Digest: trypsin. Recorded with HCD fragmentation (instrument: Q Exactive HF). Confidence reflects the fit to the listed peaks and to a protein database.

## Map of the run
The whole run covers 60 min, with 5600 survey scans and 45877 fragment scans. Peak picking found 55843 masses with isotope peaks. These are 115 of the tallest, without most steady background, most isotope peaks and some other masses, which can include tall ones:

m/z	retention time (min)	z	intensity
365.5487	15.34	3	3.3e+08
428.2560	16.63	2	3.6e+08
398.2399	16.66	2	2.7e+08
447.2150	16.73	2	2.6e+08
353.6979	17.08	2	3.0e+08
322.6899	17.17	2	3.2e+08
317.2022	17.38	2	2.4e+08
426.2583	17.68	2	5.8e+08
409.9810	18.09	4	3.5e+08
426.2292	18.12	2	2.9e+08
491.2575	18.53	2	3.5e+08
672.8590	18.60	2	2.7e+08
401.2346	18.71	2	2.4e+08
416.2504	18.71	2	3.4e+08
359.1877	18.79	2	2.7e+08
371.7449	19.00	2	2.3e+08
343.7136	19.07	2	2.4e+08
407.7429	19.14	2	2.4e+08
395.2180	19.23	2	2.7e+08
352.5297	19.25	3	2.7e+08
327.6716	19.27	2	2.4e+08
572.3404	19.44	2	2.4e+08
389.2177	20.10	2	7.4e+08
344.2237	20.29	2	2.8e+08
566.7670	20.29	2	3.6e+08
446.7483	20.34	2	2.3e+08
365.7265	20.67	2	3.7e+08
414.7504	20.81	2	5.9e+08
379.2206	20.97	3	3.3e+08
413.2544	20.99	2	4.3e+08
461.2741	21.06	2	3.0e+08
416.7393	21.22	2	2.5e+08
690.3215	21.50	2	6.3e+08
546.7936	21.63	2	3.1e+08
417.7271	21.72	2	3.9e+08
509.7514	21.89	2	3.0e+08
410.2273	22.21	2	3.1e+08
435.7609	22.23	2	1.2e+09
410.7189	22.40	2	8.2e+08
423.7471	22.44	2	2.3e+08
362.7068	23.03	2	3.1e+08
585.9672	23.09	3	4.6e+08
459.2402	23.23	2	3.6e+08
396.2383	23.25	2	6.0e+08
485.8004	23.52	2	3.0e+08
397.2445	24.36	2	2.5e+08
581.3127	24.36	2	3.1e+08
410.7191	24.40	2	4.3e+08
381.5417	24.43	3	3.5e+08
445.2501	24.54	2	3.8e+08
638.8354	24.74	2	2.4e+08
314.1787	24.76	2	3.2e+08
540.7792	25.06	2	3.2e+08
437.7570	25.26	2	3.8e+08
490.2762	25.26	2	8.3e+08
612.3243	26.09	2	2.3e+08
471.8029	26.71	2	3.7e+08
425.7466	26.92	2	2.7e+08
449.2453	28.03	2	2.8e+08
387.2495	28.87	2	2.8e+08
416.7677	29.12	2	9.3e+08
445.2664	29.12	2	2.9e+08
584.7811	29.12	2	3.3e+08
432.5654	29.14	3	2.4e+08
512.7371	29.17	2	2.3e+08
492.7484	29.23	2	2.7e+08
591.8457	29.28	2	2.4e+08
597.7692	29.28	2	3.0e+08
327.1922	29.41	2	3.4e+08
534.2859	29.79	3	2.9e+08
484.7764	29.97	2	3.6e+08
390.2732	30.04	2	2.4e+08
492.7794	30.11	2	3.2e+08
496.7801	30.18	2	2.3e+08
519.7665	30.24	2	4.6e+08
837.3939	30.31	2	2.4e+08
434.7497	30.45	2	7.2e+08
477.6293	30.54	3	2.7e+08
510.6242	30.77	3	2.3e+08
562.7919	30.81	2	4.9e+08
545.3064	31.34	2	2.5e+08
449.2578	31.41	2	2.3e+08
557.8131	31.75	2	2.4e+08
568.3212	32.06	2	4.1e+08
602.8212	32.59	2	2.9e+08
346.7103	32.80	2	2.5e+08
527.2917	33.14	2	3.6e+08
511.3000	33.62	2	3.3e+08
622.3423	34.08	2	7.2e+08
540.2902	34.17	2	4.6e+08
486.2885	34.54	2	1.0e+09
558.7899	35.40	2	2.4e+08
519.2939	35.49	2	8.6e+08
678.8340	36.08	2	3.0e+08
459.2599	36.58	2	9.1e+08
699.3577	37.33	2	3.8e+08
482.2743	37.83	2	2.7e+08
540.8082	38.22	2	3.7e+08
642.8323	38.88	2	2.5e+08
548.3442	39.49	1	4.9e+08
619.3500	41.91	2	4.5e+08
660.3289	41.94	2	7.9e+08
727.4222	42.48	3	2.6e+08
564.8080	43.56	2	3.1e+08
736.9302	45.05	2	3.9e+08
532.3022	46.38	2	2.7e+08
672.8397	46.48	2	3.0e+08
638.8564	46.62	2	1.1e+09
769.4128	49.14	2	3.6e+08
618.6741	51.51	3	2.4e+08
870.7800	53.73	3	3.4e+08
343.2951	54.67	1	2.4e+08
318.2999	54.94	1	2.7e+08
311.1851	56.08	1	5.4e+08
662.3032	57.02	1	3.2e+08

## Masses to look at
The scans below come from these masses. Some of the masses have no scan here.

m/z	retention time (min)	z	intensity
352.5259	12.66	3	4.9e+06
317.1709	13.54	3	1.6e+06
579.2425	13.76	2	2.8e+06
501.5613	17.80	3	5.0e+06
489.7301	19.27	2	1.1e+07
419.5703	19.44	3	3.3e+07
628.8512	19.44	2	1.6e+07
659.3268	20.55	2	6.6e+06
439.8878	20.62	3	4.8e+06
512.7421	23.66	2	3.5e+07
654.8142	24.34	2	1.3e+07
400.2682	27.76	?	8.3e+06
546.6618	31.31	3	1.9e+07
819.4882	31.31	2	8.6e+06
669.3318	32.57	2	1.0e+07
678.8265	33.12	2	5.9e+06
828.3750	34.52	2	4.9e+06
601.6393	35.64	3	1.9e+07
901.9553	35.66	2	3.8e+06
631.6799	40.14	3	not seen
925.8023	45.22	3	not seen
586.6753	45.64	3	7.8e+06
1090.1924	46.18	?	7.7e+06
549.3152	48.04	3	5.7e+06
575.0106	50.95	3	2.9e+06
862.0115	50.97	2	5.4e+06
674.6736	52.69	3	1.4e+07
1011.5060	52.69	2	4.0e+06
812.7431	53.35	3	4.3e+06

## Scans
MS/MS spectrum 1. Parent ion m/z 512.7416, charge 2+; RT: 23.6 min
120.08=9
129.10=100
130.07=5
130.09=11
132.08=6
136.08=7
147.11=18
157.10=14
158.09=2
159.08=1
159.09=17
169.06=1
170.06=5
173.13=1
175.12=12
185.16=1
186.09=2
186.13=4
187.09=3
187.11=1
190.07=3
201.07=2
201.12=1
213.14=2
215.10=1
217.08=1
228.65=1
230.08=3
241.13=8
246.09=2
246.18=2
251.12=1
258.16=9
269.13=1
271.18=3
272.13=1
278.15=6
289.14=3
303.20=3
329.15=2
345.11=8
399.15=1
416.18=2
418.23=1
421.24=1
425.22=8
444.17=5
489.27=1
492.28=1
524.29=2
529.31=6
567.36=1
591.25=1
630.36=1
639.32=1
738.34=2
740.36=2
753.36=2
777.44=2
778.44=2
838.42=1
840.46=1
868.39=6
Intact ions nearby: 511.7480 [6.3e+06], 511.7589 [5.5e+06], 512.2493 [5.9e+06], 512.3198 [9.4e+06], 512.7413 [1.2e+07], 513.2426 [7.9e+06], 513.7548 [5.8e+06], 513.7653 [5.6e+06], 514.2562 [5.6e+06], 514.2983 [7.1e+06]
Fragment annotation:
  120.08 immonium F
  129.10 a2
  130.09 y1-NH3
  147.11 y1
  157.10 b2
  187.11 int(VD-CO)
  215.10 int(VD)
  230.08 int(DN)
  272.13 b3
  278.15 y2
  329.15 int(VDN)
  345.11 int(DND)
  425.22 y3
  444.17 int(VDND)
  524.29 y4
  639.32 y5
  753.36 y6
  868.39 y7
Best match: GVDNDVFMK
Probability correct: 0.99

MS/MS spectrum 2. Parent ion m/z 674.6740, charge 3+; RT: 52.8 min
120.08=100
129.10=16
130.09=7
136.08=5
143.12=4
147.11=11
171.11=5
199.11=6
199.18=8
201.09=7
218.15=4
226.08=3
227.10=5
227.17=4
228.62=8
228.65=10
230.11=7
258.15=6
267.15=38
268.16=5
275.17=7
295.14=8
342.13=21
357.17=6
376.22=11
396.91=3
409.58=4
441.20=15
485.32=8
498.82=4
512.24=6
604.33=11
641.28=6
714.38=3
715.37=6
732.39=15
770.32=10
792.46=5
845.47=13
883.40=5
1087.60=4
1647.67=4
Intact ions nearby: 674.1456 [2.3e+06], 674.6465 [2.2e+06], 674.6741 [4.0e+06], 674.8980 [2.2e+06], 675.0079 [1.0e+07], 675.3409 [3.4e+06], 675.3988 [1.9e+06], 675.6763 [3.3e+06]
Fragment annotation:
  120.08 immonium F
  129.10 y1-H2O
  130.09 y1-NH3
  143.12 int(VA-CO)
  147.11 y1
  171.11 int(VA)
  199.11 int(PE-CO)
  199.18 int(LI-CO)
  201.09 int(AE)
  227.10 int(PE)
  227.17 int(LI)
  230.11 int(TQ)
  258.15 y2-NH3
  267.15 a2
  275.17 y2
  295.14 b2
  342.13 int(PED)
  357.17 int(IQD)
  376.22 y3
  441.20 int(PEDV)
  512.24 int(PEDVA)
  604.33 y5
  641.28 int(PEDVAE)
  714.38 y6-H2O
  715.37 y6-NH3
  732.39 y6
  845.47 y7
  1087.60 y9
Best match: FFPEDVAEELIQDITQK
Probability correct: 0.99

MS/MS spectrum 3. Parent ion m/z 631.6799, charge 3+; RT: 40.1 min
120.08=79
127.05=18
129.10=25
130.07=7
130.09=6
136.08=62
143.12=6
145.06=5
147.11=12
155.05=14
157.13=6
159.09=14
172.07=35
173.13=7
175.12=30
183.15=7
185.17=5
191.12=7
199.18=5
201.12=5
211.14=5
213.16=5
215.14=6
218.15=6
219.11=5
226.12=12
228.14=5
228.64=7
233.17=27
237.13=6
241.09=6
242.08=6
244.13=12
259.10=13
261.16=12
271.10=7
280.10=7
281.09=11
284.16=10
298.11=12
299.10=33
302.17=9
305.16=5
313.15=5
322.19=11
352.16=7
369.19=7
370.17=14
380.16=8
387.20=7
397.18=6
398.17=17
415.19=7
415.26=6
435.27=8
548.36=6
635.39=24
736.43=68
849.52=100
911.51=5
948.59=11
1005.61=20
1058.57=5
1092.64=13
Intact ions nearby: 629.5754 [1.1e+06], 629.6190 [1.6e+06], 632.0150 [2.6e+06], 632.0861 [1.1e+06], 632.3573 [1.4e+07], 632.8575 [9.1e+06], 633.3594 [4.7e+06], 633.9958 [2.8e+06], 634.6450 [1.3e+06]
Fragment annotation:
  120.08 immonium F
  175.12 y1
  233.17 a2
  261.16 b2
  911.51 y8
  1058.57 y9
Best match: FIVSSTSLFSHLQAISR
Probability correct: 0.50

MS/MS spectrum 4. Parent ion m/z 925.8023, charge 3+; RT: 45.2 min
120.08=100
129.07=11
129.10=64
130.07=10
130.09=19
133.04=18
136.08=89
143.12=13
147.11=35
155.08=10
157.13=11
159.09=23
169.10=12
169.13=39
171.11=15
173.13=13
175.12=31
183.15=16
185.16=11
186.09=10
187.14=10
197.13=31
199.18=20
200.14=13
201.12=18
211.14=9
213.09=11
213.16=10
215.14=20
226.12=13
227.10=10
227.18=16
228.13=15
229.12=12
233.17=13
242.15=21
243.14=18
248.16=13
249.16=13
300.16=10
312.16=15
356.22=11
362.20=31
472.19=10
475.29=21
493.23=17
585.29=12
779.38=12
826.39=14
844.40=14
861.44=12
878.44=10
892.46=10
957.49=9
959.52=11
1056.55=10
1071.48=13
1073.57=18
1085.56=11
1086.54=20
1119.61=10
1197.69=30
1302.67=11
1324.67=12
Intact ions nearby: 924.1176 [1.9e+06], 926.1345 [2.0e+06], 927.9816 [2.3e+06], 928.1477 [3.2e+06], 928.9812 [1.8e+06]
Fragment annotation:
  129.07 b2
  129.10 y1-H2O
  130.09 y1-NH3
  133.04 immonium C(cam)
  147.11 y1
  186.09 b3
  248.16 y2
  356.22 int(LIE)
  362.20 y3
  475.29 y4
  826.39 b9-H2O
  844.40 b9
  957.49 b10
  959.52 y8
  1073.57 y9
  1086.54 b11
  1302.67 y11
Best match: GAGTDESLLIEILC(+57.02)TQNNQEIINTK as its M+1 isotope
Probability correct: 0.99

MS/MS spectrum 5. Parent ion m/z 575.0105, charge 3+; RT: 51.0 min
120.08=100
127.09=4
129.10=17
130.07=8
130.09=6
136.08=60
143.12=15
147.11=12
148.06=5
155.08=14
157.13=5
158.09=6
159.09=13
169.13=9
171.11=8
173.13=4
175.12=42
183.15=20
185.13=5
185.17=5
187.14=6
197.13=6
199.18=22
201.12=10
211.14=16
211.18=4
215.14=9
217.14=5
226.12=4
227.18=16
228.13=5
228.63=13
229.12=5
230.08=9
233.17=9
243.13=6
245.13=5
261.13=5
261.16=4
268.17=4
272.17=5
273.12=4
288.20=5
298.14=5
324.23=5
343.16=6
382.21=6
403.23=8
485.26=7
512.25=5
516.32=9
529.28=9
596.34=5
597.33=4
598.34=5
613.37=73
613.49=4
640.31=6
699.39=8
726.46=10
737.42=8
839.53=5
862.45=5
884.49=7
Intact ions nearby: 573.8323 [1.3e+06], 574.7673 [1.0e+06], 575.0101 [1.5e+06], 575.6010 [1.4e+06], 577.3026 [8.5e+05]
Fragment annotation:
  120.08 immonium F
  127.09 int(PG-CO)
  143.12 int(GL-CO)
  155.08 int(PG)
  158.09 y1-NH3
  171.11 int(GL)
  175.12 y1
  183.15 int(IP-CO)
  199.18 a2
  201.12 int(LD-CO)
  211.14 int(IP)
  215.14 int(LE-CO)
  227.18 b2
  228.13 int(LN)
  229.12 int(LD)
  243.13 int(LE)
  268.17 int(PGL)
  273.12 y2-NH3
  324.23 int(LIP)
  382.21 int(PGLN)
  403.23 y3
  516.32 y4
  529.28 int(PGLNF)
  596.34 y5-NH3
  613.37 y5
  726.46 y6
  737.42 b7
  839.53 y7
  884.49 b8
Best match: ILEPGLNFLIPLLDR
Probability correct: 0.99

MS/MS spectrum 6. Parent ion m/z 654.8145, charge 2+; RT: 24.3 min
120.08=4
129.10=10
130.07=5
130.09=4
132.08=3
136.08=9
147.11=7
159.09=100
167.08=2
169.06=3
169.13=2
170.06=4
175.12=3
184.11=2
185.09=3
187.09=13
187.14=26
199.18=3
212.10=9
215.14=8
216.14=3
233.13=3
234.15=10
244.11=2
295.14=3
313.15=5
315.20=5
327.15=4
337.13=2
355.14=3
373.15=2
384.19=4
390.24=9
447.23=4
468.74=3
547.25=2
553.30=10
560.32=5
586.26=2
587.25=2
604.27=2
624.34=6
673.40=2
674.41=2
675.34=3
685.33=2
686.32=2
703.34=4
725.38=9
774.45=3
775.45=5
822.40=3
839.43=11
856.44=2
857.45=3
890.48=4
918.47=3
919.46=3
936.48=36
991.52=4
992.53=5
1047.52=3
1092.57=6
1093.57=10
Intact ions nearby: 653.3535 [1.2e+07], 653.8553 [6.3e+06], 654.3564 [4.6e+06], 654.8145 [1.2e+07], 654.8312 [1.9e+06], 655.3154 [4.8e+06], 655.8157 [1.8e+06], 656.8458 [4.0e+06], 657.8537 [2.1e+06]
Fragment annotation:
  129.10 y1-H2O
  130.09 y1-NH3
  136.08 immonium Y
  147.11 y1
  159.09 immonium W
  169.06 b2-H2O
  184.11 int(PN-CO)
  212.10 int(PN)
  216.14 y2-H2O
  234.15 y2
  244.11 int(GW)
  295.14 int(PNT-H2O)
  313.15 int(PNT)
  315.20 y3-H2O
  355.14 b3-H2O
  373.15 b3
  384.19 int(PNTA)
  390.24 y4
  468.74 y9^2
  547.25 int(PNTAY)
  553.30 y5
  604.27 int(PNTAYG)
  624.34 y6
  725.38 y7
  822.40 y8-NH3
  839.43 y8
  918.47 y9-H2O
  919.46 y9-NH3
  936.48 y9
Best match: EGWPNTAYGVSK
Probability correct: 0.99

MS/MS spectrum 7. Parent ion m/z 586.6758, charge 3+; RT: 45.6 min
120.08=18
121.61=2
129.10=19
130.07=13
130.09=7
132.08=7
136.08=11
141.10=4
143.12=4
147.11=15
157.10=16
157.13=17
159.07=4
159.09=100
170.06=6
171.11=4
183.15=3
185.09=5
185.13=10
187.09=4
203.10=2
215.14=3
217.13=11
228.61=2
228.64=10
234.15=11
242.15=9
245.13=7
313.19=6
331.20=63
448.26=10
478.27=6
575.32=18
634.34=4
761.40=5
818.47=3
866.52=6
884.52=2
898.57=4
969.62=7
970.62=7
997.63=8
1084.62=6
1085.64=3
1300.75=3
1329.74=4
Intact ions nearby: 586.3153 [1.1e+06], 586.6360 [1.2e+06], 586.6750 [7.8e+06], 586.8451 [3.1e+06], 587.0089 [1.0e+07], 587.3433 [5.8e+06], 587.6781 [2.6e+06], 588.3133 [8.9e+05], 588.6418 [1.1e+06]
Fragment annotation:
  120.08 immonium F
  129.10 a2
  130.09 y1-NH3
  143.12 int(GL-CO)
  147.11 y1
  157.10 b2
  159.09 immonium W
  171.11 int(GL)
  185.09 int(PS)
  215.14 int(IT)
  217.13 int(PF-CO)
  234.15 y2
  245.13 int(PF)
  313.19 y3-H2O
  331.20 y3
  478.27 y4
  575.32 y5
  761.40 y6
  866.52 b8-H2O
  969.62 a9
  970.62 a9 M+1
  997.63 b9
Best match: VGLFRPITLWPFPSK
Probability correct: 0.99

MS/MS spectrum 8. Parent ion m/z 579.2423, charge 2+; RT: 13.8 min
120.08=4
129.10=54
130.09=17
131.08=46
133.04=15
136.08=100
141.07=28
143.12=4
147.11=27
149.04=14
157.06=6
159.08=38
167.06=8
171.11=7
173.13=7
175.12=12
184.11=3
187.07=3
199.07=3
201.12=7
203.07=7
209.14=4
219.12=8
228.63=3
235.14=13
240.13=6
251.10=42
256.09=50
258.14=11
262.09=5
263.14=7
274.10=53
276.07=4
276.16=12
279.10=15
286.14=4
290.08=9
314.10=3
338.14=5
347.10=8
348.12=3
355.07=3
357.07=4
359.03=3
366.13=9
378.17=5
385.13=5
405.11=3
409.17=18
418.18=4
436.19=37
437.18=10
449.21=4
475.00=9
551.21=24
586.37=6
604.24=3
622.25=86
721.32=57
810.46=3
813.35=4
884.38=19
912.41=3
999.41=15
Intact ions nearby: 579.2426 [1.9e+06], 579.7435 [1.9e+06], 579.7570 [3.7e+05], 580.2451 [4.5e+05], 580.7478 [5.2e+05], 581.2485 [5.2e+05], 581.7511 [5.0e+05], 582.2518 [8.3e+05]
Fragment annotation:
  129.10 y1-H2O
  130.09 y1-NH3
  131.08 a2
  133.04 immonium C(cam)
  136.08 immonium Y
  141.07 b2-H2O
  143.12 int(VA-CO)
  147.11 y1
  159.08 b2
  171.11 int(VA)
  187.07 int(AD)
  203.07 int(SD)
  235.14 int(YV-CO)
  251.10 int(DY-CO)
  256.09 b3-H2O
  258.14 y2-H2O
  262.09 int(C(+57.02)E-CO)
  263.14 int(YV)
  274.10 b3
  276.07 int(DC(+57.02))
  276.16 y2
  279.10 int(DY)
  286.14 int(VAD)
  290.08 int(C(+57.02)E)
  347.10 int(ADC(+57.02))
  348.12 int(SDY-H2O)
  366.13 int(SDY)
  378.17 int(DYV)
  405.11 int(DC(+57.02)E)
  418.18 y3-H2O
  436.19 y3
  551.21 y4
  604.24 y5-H2O
  622.25 y5
  721.32 y6
  884.38 y7
  999.41 y8
Best match: ASDYVADC(+57.02)EK
Probability correct: 0.99

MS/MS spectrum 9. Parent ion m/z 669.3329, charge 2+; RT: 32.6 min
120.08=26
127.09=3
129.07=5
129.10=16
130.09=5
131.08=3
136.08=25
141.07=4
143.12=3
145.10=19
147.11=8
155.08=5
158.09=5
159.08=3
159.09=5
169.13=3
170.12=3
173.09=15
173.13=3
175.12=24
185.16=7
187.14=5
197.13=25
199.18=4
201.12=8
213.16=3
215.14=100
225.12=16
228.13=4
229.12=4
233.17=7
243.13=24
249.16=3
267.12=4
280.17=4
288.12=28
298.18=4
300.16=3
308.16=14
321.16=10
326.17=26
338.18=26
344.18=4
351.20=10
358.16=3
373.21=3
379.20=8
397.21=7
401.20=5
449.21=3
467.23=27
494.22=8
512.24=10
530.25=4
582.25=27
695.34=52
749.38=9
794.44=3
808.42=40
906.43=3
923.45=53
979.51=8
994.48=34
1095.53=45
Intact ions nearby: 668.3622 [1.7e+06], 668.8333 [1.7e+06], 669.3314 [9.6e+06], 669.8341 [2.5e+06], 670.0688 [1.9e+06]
Fragment annotation:
  136.08 immonium Y
  145.10 int(TA-CO)
  155.08 int(TA-H2O)
  158.09 y1-NH3
  173.09 int(TA)
  175.12 y1
  201.12 int(DI-CO)
  215.14 a2
  225.12 b2-H2O
  229.12 int(DI)
  243.13 b2
  288.12 int(TAD)
  300.16 int(ADI)
  321.16 y2-NH3
  326.17 b3-H2O
  338.18 y2
  344.18 b3
  358.16 int(IDE)
  397.21 b4-H2O
  401.20 int(LTAD)
  449.21 y3-H2O
  467.23 y3
  512.24 b5-H2O
  530.25 b5
  582.25 y4
  695.34 y5
  808.42 y6
  906.43 y7-NH3
  923.45 y7
  994.48 y8
  1095.53 y9
Best match: ELTADIIDEYR
Probability correct: 0.99

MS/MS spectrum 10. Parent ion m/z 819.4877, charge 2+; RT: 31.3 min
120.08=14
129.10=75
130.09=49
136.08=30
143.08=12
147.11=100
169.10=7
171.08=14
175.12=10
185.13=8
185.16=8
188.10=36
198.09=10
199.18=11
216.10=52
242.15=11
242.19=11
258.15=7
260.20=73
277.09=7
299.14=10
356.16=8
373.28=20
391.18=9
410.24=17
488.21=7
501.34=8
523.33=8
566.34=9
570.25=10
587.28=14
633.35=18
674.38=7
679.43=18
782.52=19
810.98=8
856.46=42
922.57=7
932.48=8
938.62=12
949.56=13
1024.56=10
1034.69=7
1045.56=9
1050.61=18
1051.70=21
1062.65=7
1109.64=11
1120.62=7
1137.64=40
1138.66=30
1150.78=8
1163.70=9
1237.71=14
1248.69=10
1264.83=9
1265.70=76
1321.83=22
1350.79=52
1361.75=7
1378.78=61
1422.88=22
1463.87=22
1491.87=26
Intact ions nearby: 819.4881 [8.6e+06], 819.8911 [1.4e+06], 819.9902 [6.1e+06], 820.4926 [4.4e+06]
Fragment annotation:
  129.10 y1-H2O
  130.09 y1-NH3
  147.11 y1
  169.10 int(PA)
  185.13 int(AL)
  188.10 a2
  198.09 b2-H2O
  216.10 b2
  242.15 int(LQ)
  242.19 y2-H2O
  260.20 y2
  299.14 b3-H2O
  356.16 b4-H2O
  373.28 y3
  410.24 int(PALQ)
  488.21 b5
  501.34 y4
  523.33 int(PALQI)
  570.25 b6-NH3
  587.28 b6
  633.35 b12^2
  782.52 y7
  810.98 prec-NH3^2
  856.46 b8
  938.62 y8
  1024.56 b10
  1051.70 y9
  1109.64 a11
  1120.62 b11-NH3
  1137.64 b11
  1150.78 y10
  1237.71 a12
  1265.70 b12
  1321.83 y12
  1350.79 a13
  1361.75 b13-NH3
  1378.78 b13
  1422.88 y13
  1463.87 a14
  1491.87 b14
Best match: NTTGNVLRPALQIIK
Probability correct: 0.99

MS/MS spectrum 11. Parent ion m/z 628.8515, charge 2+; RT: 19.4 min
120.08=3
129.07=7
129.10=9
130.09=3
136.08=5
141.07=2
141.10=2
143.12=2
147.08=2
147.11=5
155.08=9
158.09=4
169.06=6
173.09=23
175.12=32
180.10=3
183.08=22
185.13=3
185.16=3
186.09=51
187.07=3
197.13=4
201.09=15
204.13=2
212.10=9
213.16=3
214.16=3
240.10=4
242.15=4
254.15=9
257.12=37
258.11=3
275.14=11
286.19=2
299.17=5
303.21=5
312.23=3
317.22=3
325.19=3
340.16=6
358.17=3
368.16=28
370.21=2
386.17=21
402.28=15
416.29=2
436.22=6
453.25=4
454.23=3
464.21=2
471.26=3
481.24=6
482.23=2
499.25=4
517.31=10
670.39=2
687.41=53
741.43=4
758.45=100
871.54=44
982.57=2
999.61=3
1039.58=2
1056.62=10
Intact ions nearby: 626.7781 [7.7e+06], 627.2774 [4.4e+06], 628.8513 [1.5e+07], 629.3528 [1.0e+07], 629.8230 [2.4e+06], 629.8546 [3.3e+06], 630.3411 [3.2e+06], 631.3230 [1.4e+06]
Fragment annotation:
  129.07 int(AG)
  158.09 y1-NH3
  173.09 a2
  175.12 y1
  183.08 b2-H2O
  185.13 int(IA)
  186.09 int(GQ)
  201.09 b2
  214.16 int(QI-CO)
  240.10 b3-H2O
  242.15 int(QI)
  257.12 int(AGQ)
  258.11 b3
  286.19 y2-NH3
  299.17 int(GQI)
  303.21 y2
  358.17 a4
  368.16 b4-H2O
  370.21 int(AGQI)
  386.17 b4
  402.28 y3
  471.26 a5
  481.24 b5-H2O
  499.25 b5
  517.31 y4
  670.39 y6-NH3
  687.41 y6
  741.43 y7-NH3
  758.45 y7
  871.54 y8
  982.57 y9-NH3
  1039.58 y10-NH3
  1056.62 y10
Best match: EAGQIAGLDVKR
Probability correct: 0.99

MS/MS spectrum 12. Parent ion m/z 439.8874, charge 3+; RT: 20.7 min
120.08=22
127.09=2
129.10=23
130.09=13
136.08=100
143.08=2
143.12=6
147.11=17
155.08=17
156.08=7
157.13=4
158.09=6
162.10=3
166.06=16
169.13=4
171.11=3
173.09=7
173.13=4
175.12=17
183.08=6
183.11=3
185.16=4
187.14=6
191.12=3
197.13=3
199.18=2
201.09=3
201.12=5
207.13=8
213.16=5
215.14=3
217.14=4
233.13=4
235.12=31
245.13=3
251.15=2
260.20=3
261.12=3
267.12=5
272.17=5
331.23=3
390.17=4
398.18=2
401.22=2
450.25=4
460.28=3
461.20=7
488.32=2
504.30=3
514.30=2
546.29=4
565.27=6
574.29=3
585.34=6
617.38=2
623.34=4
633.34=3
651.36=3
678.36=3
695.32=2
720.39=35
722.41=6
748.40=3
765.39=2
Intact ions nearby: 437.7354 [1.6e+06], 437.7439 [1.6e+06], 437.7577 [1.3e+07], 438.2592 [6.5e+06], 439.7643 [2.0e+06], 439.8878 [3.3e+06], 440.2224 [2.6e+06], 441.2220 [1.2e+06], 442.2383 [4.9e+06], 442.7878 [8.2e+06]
Fragment annotation:
  129.10 y1-H2O
  130.09 y1-NH3
  136.08 immonium Y
  147.11 y1
  173.09 a2
  183.08 b2-H2O
  201.09 b2
  233.13 int(YP-CO)
  235.12 int(PH)
  260.20 y2
  261.12 int(YP)
  331.23 y3
  390.17 int(PYE)
  398.18 int(YPH)
  460.28 y4
  461.20 b4
  574.29 int(PYEAL)
  623.34 y5
  695.32 b6
  720.39 y6
Best match: EAYPHPYEALK
Probability correct: 0.99

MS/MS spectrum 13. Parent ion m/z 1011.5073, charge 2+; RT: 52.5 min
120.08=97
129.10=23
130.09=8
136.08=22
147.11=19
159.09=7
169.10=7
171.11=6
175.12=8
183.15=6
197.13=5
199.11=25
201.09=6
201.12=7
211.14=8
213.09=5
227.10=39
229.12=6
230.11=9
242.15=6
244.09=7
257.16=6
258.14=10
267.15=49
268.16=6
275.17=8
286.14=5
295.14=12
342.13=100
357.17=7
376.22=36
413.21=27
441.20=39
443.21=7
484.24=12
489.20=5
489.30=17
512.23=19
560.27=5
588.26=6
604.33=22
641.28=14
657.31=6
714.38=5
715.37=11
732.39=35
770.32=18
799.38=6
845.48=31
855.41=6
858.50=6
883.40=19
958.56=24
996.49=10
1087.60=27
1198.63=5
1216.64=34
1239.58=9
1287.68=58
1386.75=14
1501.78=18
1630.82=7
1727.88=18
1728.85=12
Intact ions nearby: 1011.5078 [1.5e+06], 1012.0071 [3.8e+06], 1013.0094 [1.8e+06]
The same neutral mass as scan 2, in a different charge state and at about the same time. Shared peaks include scan 2's b2, y1, y2, y3, y5, y6, y7 and y9.
Fragment annotation:
  120.08 immonium F
  129.10 y1-H2O
  130.09 y1-NH3
  147.11 y1
  171.11 int(VA)
  199.11 int(PE-CO)
  201.09 int(AE)
  201.12 int(DI-CO)
  227.10 int(PE)
  229.12 int(DI)
  230.11 int(TQ)
  242.15 int(IQ)
  244.09 int(QD)
  257.16 y2-H2O
  258.14 y2-NH3
  267.15 a2
  275.17 y2
  286.14 int(DVA)
  295.14 b2
  342.13 int(PED)
  376.22 y3
  441.20 int(PEDV)
  443.21 int(AEEL)
  489.20 int(FPED)
  489.30 y4
  512.23 int(PEDVA)
  604.33 y5
  641.28 int(PEDVAE)
  714.38 y6-H2O
  715.37 y6-NH3
  732.39 y6
  845.48 y7
  958.56 y8
  1087.60 y9
  1198.63 y10-H2O
  1216.64 y10
  1287.68 y11
  1386.75 y12
  1501.78 y13
  1630.82 y14
  1727.88 y15
Best match: FFPEDVAEELIQDITQK
Probability correct: 0.99

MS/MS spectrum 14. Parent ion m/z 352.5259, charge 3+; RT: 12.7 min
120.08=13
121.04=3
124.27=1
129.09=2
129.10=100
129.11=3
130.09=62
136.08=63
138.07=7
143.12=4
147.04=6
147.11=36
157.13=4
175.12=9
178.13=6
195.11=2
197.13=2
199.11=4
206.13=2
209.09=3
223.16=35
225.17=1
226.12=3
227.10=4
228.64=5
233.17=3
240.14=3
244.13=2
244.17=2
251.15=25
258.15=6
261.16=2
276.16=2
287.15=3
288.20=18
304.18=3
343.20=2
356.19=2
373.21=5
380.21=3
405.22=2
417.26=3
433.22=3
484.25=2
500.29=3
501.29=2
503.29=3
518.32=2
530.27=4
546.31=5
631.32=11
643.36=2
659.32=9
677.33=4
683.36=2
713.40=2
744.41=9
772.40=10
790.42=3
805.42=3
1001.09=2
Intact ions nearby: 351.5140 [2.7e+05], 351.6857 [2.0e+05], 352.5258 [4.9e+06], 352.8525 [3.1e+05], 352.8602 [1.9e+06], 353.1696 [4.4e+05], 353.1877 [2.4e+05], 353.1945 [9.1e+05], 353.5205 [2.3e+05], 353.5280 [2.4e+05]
Fragment annotation:
  120.08 immonium F
  129.10 y1-H2O
  129.11 immonium R
  130.09 y1-NH3
  147.11 y1
  223.16 a2
  251.15 b2
  258.15 y2-H2O
  276.16 y2
  356.19 y3-NH3
  373.21 y3
  380.21 b3-H2O
  417.26 int(LFR)
  433.22 int(FRE)
  530.27 int(FREP)
  546.31 int(LFRE)
  683.36 b5
  805.42 y6
Best match: HLFREPEK
Probability correct: 0.95

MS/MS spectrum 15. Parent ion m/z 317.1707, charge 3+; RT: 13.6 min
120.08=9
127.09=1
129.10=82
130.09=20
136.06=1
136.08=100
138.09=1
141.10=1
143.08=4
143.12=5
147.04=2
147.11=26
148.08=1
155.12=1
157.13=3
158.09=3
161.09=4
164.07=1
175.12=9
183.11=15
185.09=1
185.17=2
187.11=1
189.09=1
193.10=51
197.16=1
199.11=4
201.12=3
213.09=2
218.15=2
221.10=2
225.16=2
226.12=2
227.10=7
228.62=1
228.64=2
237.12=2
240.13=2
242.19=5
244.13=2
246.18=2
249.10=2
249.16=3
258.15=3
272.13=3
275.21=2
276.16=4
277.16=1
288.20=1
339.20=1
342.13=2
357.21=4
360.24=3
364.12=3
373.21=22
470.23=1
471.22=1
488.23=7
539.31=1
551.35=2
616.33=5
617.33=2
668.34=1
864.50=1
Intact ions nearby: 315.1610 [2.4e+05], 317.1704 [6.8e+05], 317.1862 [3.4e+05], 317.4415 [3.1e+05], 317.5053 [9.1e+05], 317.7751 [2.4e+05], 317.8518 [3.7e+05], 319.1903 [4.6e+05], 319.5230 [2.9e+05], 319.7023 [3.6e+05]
Fragment annotation:
  129.10 y1-H2O
  130.09 y1-NH3
  136.08 immonium Y
  147.11 y1
  185.09 int(DP-CO)
  187.11 y3^2
  193.10 a2
  199.11 int(PE-CO)
  213.09 int(DP)
  221.10 b2
  227.10 int(PE)
  242.19 int(LK)
  244.13 int(KD)
  249.16 int(YL-CO)
  258.15 y2-H2O
  276.16 y2
  277.16 int(YL)
  342.13 int(DPE)
  357.21 int(LKD)
  373.21 y3
  470.23 y4-H2O
  488.23 y4
  616.33 y5
Best match: GYLKDPEK
Probability correct: 0.99

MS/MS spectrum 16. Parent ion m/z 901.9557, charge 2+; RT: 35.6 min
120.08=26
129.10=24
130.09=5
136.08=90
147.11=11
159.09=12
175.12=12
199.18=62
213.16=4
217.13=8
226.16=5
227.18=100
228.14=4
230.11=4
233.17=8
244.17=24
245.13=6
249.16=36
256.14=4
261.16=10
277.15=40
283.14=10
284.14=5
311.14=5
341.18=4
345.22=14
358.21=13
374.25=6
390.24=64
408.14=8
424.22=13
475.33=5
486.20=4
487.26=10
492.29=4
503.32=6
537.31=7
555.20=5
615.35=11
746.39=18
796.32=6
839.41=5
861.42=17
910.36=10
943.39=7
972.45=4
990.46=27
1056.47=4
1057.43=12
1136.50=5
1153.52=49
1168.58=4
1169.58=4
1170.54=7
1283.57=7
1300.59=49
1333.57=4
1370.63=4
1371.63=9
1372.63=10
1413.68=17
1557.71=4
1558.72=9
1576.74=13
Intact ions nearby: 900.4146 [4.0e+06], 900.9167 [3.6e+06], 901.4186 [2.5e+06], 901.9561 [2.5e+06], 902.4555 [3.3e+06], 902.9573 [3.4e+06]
Fragment annotation:
  120.08 immonium F
  129.10 y1-H2O
  130.09 y1-NH3
  136.08 immonium Y
  147.11 y1
  199.18 a2
  226.16 y2-H2O
  227.18 b2
  233.17 int(LF-CO)
  244.17 y2
  249.16 int(LY-CO)
  261.16 int(LF)
  277.15 int(LY)
  283.14 int(FY-CO)
  311.14 int(FY)
  341.18 y3-NH3
  358.21 y3
  390.24 b3
  408.14 int(YED)
  424.22 int(YLF)
  475.33 a4
  487.26 y4
  503.32 b4
  537.31 int(LYLF)
  615.35 y5
  746.39 y6
  861.42 y7
  972.45 y8-H2O
  990.46 y8
  1136.50 y9-NH3
  1153.52 y9
  1300.59 y10
  1413.68 y11
  1558.72 y12-H2O
  1576.74 y12
Best match: ILYLFYEDMKENPK
Probability correct: 0.99

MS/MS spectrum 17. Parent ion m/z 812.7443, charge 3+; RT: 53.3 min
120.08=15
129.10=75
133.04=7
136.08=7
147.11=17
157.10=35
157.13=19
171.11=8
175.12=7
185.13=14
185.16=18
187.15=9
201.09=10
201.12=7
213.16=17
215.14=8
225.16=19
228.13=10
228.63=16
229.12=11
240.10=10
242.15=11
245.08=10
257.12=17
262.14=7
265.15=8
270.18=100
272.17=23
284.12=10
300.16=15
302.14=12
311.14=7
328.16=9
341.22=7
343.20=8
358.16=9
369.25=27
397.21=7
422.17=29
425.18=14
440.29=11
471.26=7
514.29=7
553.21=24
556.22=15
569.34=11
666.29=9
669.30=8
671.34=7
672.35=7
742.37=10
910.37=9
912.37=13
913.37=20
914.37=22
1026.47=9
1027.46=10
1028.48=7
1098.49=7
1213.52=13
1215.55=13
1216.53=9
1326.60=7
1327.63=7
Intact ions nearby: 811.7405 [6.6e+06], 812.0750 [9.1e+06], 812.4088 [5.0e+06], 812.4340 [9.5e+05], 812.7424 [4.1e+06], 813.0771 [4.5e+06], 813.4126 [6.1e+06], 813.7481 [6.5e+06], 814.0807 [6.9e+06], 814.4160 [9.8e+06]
Fragment annotation:
  129.10 a2
  133.04 immonium C(cam)
  147.11 y1
  157.10 b2
  262.14 y2
  270.18 b3
  284.12 int(AET-H2O)
  300.16 int(VAE)
  302.14 int(AET)
  328.16 int(QQA)
  343.20 int(TLQ)
  358.16 int(DEI)
  369.25 b4
  422.17 y3
  440.29 b5
  471.26 int(TLQQ)
  569.34 b6
Best match: GVIVAETLQQALDAVDEIM(+15.99)C(+57.02)DK as its M+2 isotope
Probability correct: 0.70

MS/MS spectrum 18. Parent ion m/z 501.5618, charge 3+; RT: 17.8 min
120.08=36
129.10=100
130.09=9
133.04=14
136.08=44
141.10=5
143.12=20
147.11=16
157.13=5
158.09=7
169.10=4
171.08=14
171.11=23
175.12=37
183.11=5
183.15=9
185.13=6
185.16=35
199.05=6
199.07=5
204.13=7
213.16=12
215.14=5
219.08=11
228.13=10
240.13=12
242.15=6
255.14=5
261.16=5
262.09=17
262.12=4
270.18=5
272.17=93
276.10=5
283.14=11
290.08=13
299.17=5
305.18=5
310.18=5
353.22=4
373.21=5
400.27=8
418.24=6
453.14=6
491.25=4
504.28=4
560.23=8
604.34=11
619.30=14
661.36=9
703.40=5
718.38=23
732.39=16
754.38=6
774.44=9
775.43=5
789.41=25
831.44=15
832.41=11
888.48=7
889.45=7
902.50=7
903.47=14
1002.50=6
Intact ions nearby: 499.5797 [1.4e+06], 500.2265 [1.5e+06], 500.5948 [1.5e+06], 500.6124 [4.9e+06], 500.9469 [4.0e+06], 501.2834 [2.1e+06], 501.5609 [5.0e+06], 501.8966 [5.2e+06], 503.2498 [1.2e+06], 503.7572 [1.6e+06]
Fragment annotation:
  120.08 immonium F
  133.04 a1
  136.08 immonium Y
  158.09 y1-NH3
  175.12 y1
  262.09 a2
  290.08 b2
  418.24 y3
  453.14 b3
  661.36 y6
  718.38 y7
  903.47 y9
Best match: C(+57.02)EYFNAGGSVKDR
Probability correct: 0.99

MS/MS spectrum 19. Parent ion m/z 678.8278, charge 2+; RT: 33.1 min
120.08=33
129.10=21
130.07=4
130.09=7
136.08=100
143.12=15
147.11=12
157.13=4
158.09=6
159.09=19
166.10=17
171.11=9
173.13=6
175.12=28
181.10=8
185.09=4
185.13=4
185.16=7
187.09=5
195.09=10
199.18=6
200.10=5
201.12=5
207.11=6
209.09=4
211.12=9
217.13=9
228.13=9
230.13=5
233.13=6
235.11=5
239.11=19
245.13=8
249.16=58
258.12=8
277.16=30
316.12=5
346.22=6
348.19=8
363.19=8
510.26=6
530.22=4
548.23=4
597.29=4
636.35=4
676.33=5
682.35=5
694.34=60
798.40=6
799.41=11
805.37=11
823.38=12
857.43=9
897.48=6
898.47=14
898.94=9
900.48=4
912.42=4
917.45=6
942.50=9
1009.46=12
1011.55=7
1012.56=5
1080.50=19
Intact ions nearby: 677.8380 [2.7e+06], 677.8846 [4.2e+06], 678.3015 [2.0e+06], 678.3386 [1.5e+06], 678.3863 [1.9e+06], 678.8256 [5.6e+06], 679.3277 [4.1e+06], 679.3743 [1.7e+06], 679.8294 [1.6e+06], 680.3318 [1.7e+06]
Fragment annotation:
  120.08 immonium F
  129.10 y1-H2O
  130.09 y1-NH3
  136.08 immonium Y
  147.11 y1
  159.09 immonium W
  185.09 int(PS)
  207.11 int(YA-CO)
  235.11 int(YA)
  249.16 a2
  277.16 b2
  348.19 b3
  363.19 y3
  510.26 y4
  548.23 int(PSFSE)
  597.29 y5
  676.33 y6-H2O
  694.34 y6
  805.37 y7-H2O
  823.38 y7
  1009.46 y8
  1080.50 y9
Best match: LYAWEPSFSEK
Probability correct: 0.99

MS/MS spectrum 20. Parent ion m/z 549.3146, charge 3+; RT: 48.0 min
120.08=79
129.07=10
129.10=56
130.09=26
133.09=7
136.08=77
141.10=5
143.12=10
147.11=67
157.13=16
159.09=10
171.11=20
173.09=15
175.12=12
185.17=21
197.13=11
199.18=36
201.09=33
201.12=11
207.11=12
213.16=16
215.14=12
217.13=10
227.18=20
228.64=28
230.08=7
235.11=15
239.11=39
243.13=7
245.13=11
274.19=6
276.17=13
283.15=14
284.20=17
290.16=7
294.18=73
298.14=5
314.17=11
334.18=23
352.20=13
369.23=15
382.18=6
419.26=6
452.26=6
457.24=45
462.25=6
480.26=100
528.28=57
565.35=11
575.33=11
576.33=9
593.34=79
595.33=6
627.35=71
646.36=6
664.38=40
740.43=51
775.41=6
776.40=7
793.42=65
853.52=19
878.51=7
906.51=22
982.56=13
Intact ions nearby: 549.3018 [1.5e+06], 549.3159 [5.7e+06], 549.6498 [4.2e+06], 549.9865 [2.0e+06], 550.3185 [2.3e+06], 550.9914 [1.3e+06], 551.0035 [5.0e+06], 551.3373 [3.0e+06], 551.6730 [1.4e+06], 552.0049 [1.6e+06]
Fragment annotation:
  120.08 immonium F
  129.10 y1-H2O
  130.09 y1-NH3
  136.08 immonium Y
  143.12 int(VA-CO)
  147.11 y1
  171.11 int(VA)
  173.09 int(AE-CO)
  185.17 int(LV-CO)
  197.13 int(TL-H2O)
  199.18 int(LL-CO)
  201.09 int(AE)
  207.11 int(AY-CO)
  213.16 int(LV)
  215.14 int(TL)
  227.18 int(LL)
  235.11 int(AY)
  239.11 b2
  243.13 int(EL)
  276.17 y2-H2O
  284.20 int(LVA)
  294.18 y2
  314.17 int(LAE)
  334.18 int(VAY)
  352.20 b3
  382.18 int(AYF)
  452.26 a4
  457.24 y3
  462.25 b4-H2O
  480.26 b4
  528.28 y4
  565.35 a5
  575.33 b5-H2O
  593.34 b5
  627.35 y5
  646.36 b6-H2O
  664.38 b6
  740.43 y6
  775.41 b7-H2O
  793.42 b7
  853.52 y7
  878.51 a8
  906.51 b8
  982.56 y8
Best match: HTLQLAELLVAYFK
Probability correct: 0.99

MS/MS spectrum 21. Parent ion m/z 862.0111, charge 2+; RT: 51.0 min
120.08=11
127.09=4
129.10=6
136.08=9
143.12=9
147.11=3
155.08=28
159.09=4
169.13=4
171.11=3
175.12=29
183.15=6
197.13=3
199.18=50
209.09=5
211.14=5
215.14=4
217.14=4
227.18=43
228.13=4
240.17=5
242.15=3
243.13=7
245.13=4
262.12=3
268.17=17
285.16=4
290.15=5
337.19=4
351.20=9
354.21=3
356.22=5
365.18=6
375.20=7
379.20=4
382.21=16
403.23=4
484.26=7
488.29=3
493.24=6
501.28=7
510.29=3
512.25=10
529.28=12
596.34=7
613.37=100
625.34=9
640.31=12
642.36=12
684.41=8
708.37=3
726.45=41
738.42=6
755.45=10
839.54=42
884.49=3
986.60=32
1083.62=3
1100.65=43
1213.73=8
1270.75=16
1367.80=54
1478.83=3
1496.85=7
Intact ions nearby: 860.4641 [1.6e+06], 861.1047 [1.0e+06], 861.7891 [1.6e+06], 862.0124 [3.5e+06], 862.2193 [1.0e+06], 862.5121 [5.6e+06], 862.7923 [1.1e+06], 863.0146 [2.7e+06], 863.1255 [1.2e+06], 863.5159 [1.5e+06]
Same neutral mass as scan 5, in a different charge state and at about the same time. Recurring here: that scan's b2, b8, y1, y3, y5, y6 and y7.
Fragment annotation:
  120.08 immonium F
  127.09 int(PG-CO)
  143.12 int(GL-CO)
  155.08 int(PG)
  171.11 int(GL)
  175.12 y1
  183.15 int(IP-CO)
  199.18 a2
  211.14 int(IP)
  215.14 int(LE-CO)
  227.18 b2
  228.13 int(LN)
  243.13 int(LE)
  262.12 int(NF)
  268.17 int(PGL)
  285.16 int(GLN)
  290.15 y2
  356.22 b3
  375.20 int(LNF)
  382.21 int(PGLN)
  403.23 y3
  488.29 int(LNFL)
  510.29 b5
  529.28 int(PGLNF)
  596.34 y5-NH3
  613.37 y5
  642.36 int(PGLNFL)
  684.41 y12^2
  726.45 y6
  839.54 y7
  884.49 b8
  986.60 y8
  1083.62 y9-NH3
  1100.65 y9
  1213.73 y10
  1270.75 y11
  1367.80 y12
  1478.83 y13-H2O
  1496.85 y13
Best match: ILEPGLNFLIPLLDR
Probability correct: 0.99

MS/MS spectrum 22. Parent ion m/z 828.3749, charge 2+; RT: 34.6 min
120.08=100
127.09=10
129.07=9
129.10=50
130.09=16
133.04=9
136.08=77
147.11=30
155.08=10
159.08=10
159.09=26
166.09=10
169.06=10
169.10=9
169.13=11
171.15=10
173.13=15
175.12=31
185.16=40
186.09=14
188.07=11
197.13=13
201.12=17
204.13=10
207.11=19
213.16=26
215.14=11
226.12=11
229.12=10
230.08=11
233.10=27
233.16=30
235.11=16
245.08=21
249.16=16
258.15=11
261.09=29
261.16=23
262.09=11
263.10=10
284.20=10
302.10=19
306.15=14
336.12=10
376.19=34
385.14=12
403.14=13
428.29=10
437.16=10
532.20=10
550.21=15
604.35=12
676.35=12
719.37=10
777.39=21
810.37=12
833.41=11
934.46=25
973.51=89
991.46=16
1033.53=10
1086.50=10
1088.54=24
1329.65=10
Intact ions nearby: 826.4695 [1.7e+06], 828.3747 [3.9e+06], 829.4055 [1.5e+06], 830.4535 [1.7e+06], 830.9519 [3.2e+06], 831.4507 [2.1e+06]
Fragment annotation:
  120.08 immonium F
  175.12 y1
  207.11 a2
  235.11 b2
  437.16 b4
  676.35 y6
  777.39 y7
  973.51 y9
  1088.54 y10
Best match: FSSDMDPVTAMAIDR
Probability correct: 0.99

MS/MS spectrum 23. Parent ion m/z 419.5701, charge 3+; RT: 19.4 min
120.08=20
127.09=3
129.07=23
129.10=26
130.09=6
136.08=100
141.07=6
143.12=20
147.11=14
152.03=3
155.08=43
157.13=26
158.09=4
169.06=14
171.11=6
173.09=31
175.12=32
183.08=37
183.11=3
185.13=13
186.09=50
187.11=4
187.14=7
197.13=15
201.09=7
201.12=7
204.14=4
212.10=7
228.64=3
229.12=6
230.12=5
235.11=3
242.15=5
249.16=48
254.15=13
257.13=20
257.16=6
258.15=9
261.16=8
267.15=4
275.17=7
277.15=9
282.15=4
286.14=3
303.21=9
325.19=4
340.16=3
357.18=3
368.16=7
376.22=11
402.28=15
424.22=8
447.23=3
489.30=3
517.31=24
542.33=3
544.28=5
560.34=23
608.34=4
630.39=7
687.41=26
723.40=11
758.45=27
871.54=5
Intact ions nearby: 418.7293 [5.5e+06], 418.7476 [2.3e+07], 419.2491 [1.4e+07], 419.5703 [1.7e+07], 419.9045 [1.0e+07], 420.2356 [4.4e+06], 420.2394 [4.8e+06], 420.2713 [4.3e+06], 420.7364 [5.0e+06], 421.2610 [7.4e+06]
Same neutral mass as scan 11, at another charge and at about the same time. Recurring here: that scan's b2, y1, y2, y3, y4, y6, y7 and y8.
Fragment annotation:
  158.09 y1-NH3
  173.09 a2
  175.12 y1
  183.08 b2-H2O
  201.09 b2
  230.12 a3
  242.15 int(IAG)
  257.13 int(AGQ)
  286.14 int(GLD)
  303.21 y2
  357.18 int(AGLD)
  368.16 b4-H2O
  402.28 y3
  517.31 y4
  630.39 y5
  687.41 y6
  758.45 y7
  871.54 y8
Best match: EAGQIAGLDVKR
Probability correct: 0.99

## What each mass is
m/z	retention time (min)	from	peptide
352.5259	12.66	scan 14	HLFREPEK
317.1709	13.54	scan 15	GYLKDPEK
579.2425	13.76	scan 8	ASDYVADC(+57.02)EK
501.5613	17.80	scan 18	C(+57.02)EYFNAGGSVKDR
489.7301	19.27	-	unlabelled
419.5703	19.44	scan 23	EAGQIAGLDVKR
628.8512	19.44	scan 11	EAGQIAGLDVKR
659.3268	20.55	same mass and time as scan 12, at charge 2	EAYPHPYEALK
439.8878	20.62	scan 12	EAYPHPYEALK
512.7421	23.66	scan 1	GVDNDVFMK
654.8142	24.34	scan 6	EGWPNTAYGVSK
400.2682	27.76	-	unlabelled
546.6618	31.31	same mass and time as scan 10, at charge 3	NTTGNVLRPALQIIK
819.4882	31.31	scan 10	NTTGNVLRPALQIIK
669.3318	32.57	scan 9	ELTADIIDEYR
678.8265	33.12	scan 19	LYAWEPSFSEK
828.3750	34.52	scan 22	FSSDMDPVTAMAIDR
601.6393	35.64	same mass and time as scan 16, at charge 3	ILYLFYEDMKENPK
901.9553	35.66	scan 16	ILYLFYEDMKENPK
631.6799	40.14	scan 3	FIVSSTSLFSHLQAISR (uncertain)
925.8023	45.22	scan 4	GAGTDESLLIEILC(+57.02)TQNNQEIINTK as its M+1 isotope
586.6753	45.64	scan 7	VGLFRPITLWPFPSK
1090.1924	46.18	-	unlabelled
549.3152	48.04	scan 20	HTLQLAELLVAYFK
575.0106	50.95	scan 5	ILEPGLNFLIPLLDR
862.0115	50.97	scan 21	ILEPGLNFLIPLLDR
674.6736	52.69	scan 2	FFPEDVAEELIQDITQK
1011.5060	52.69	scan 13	FFPEDVAEELIQDITQK
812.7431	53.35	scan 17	GVIVAETLQQALDAVDEIM(+15.99)C(+57.02)DK as its M+2 isotope (uncertain)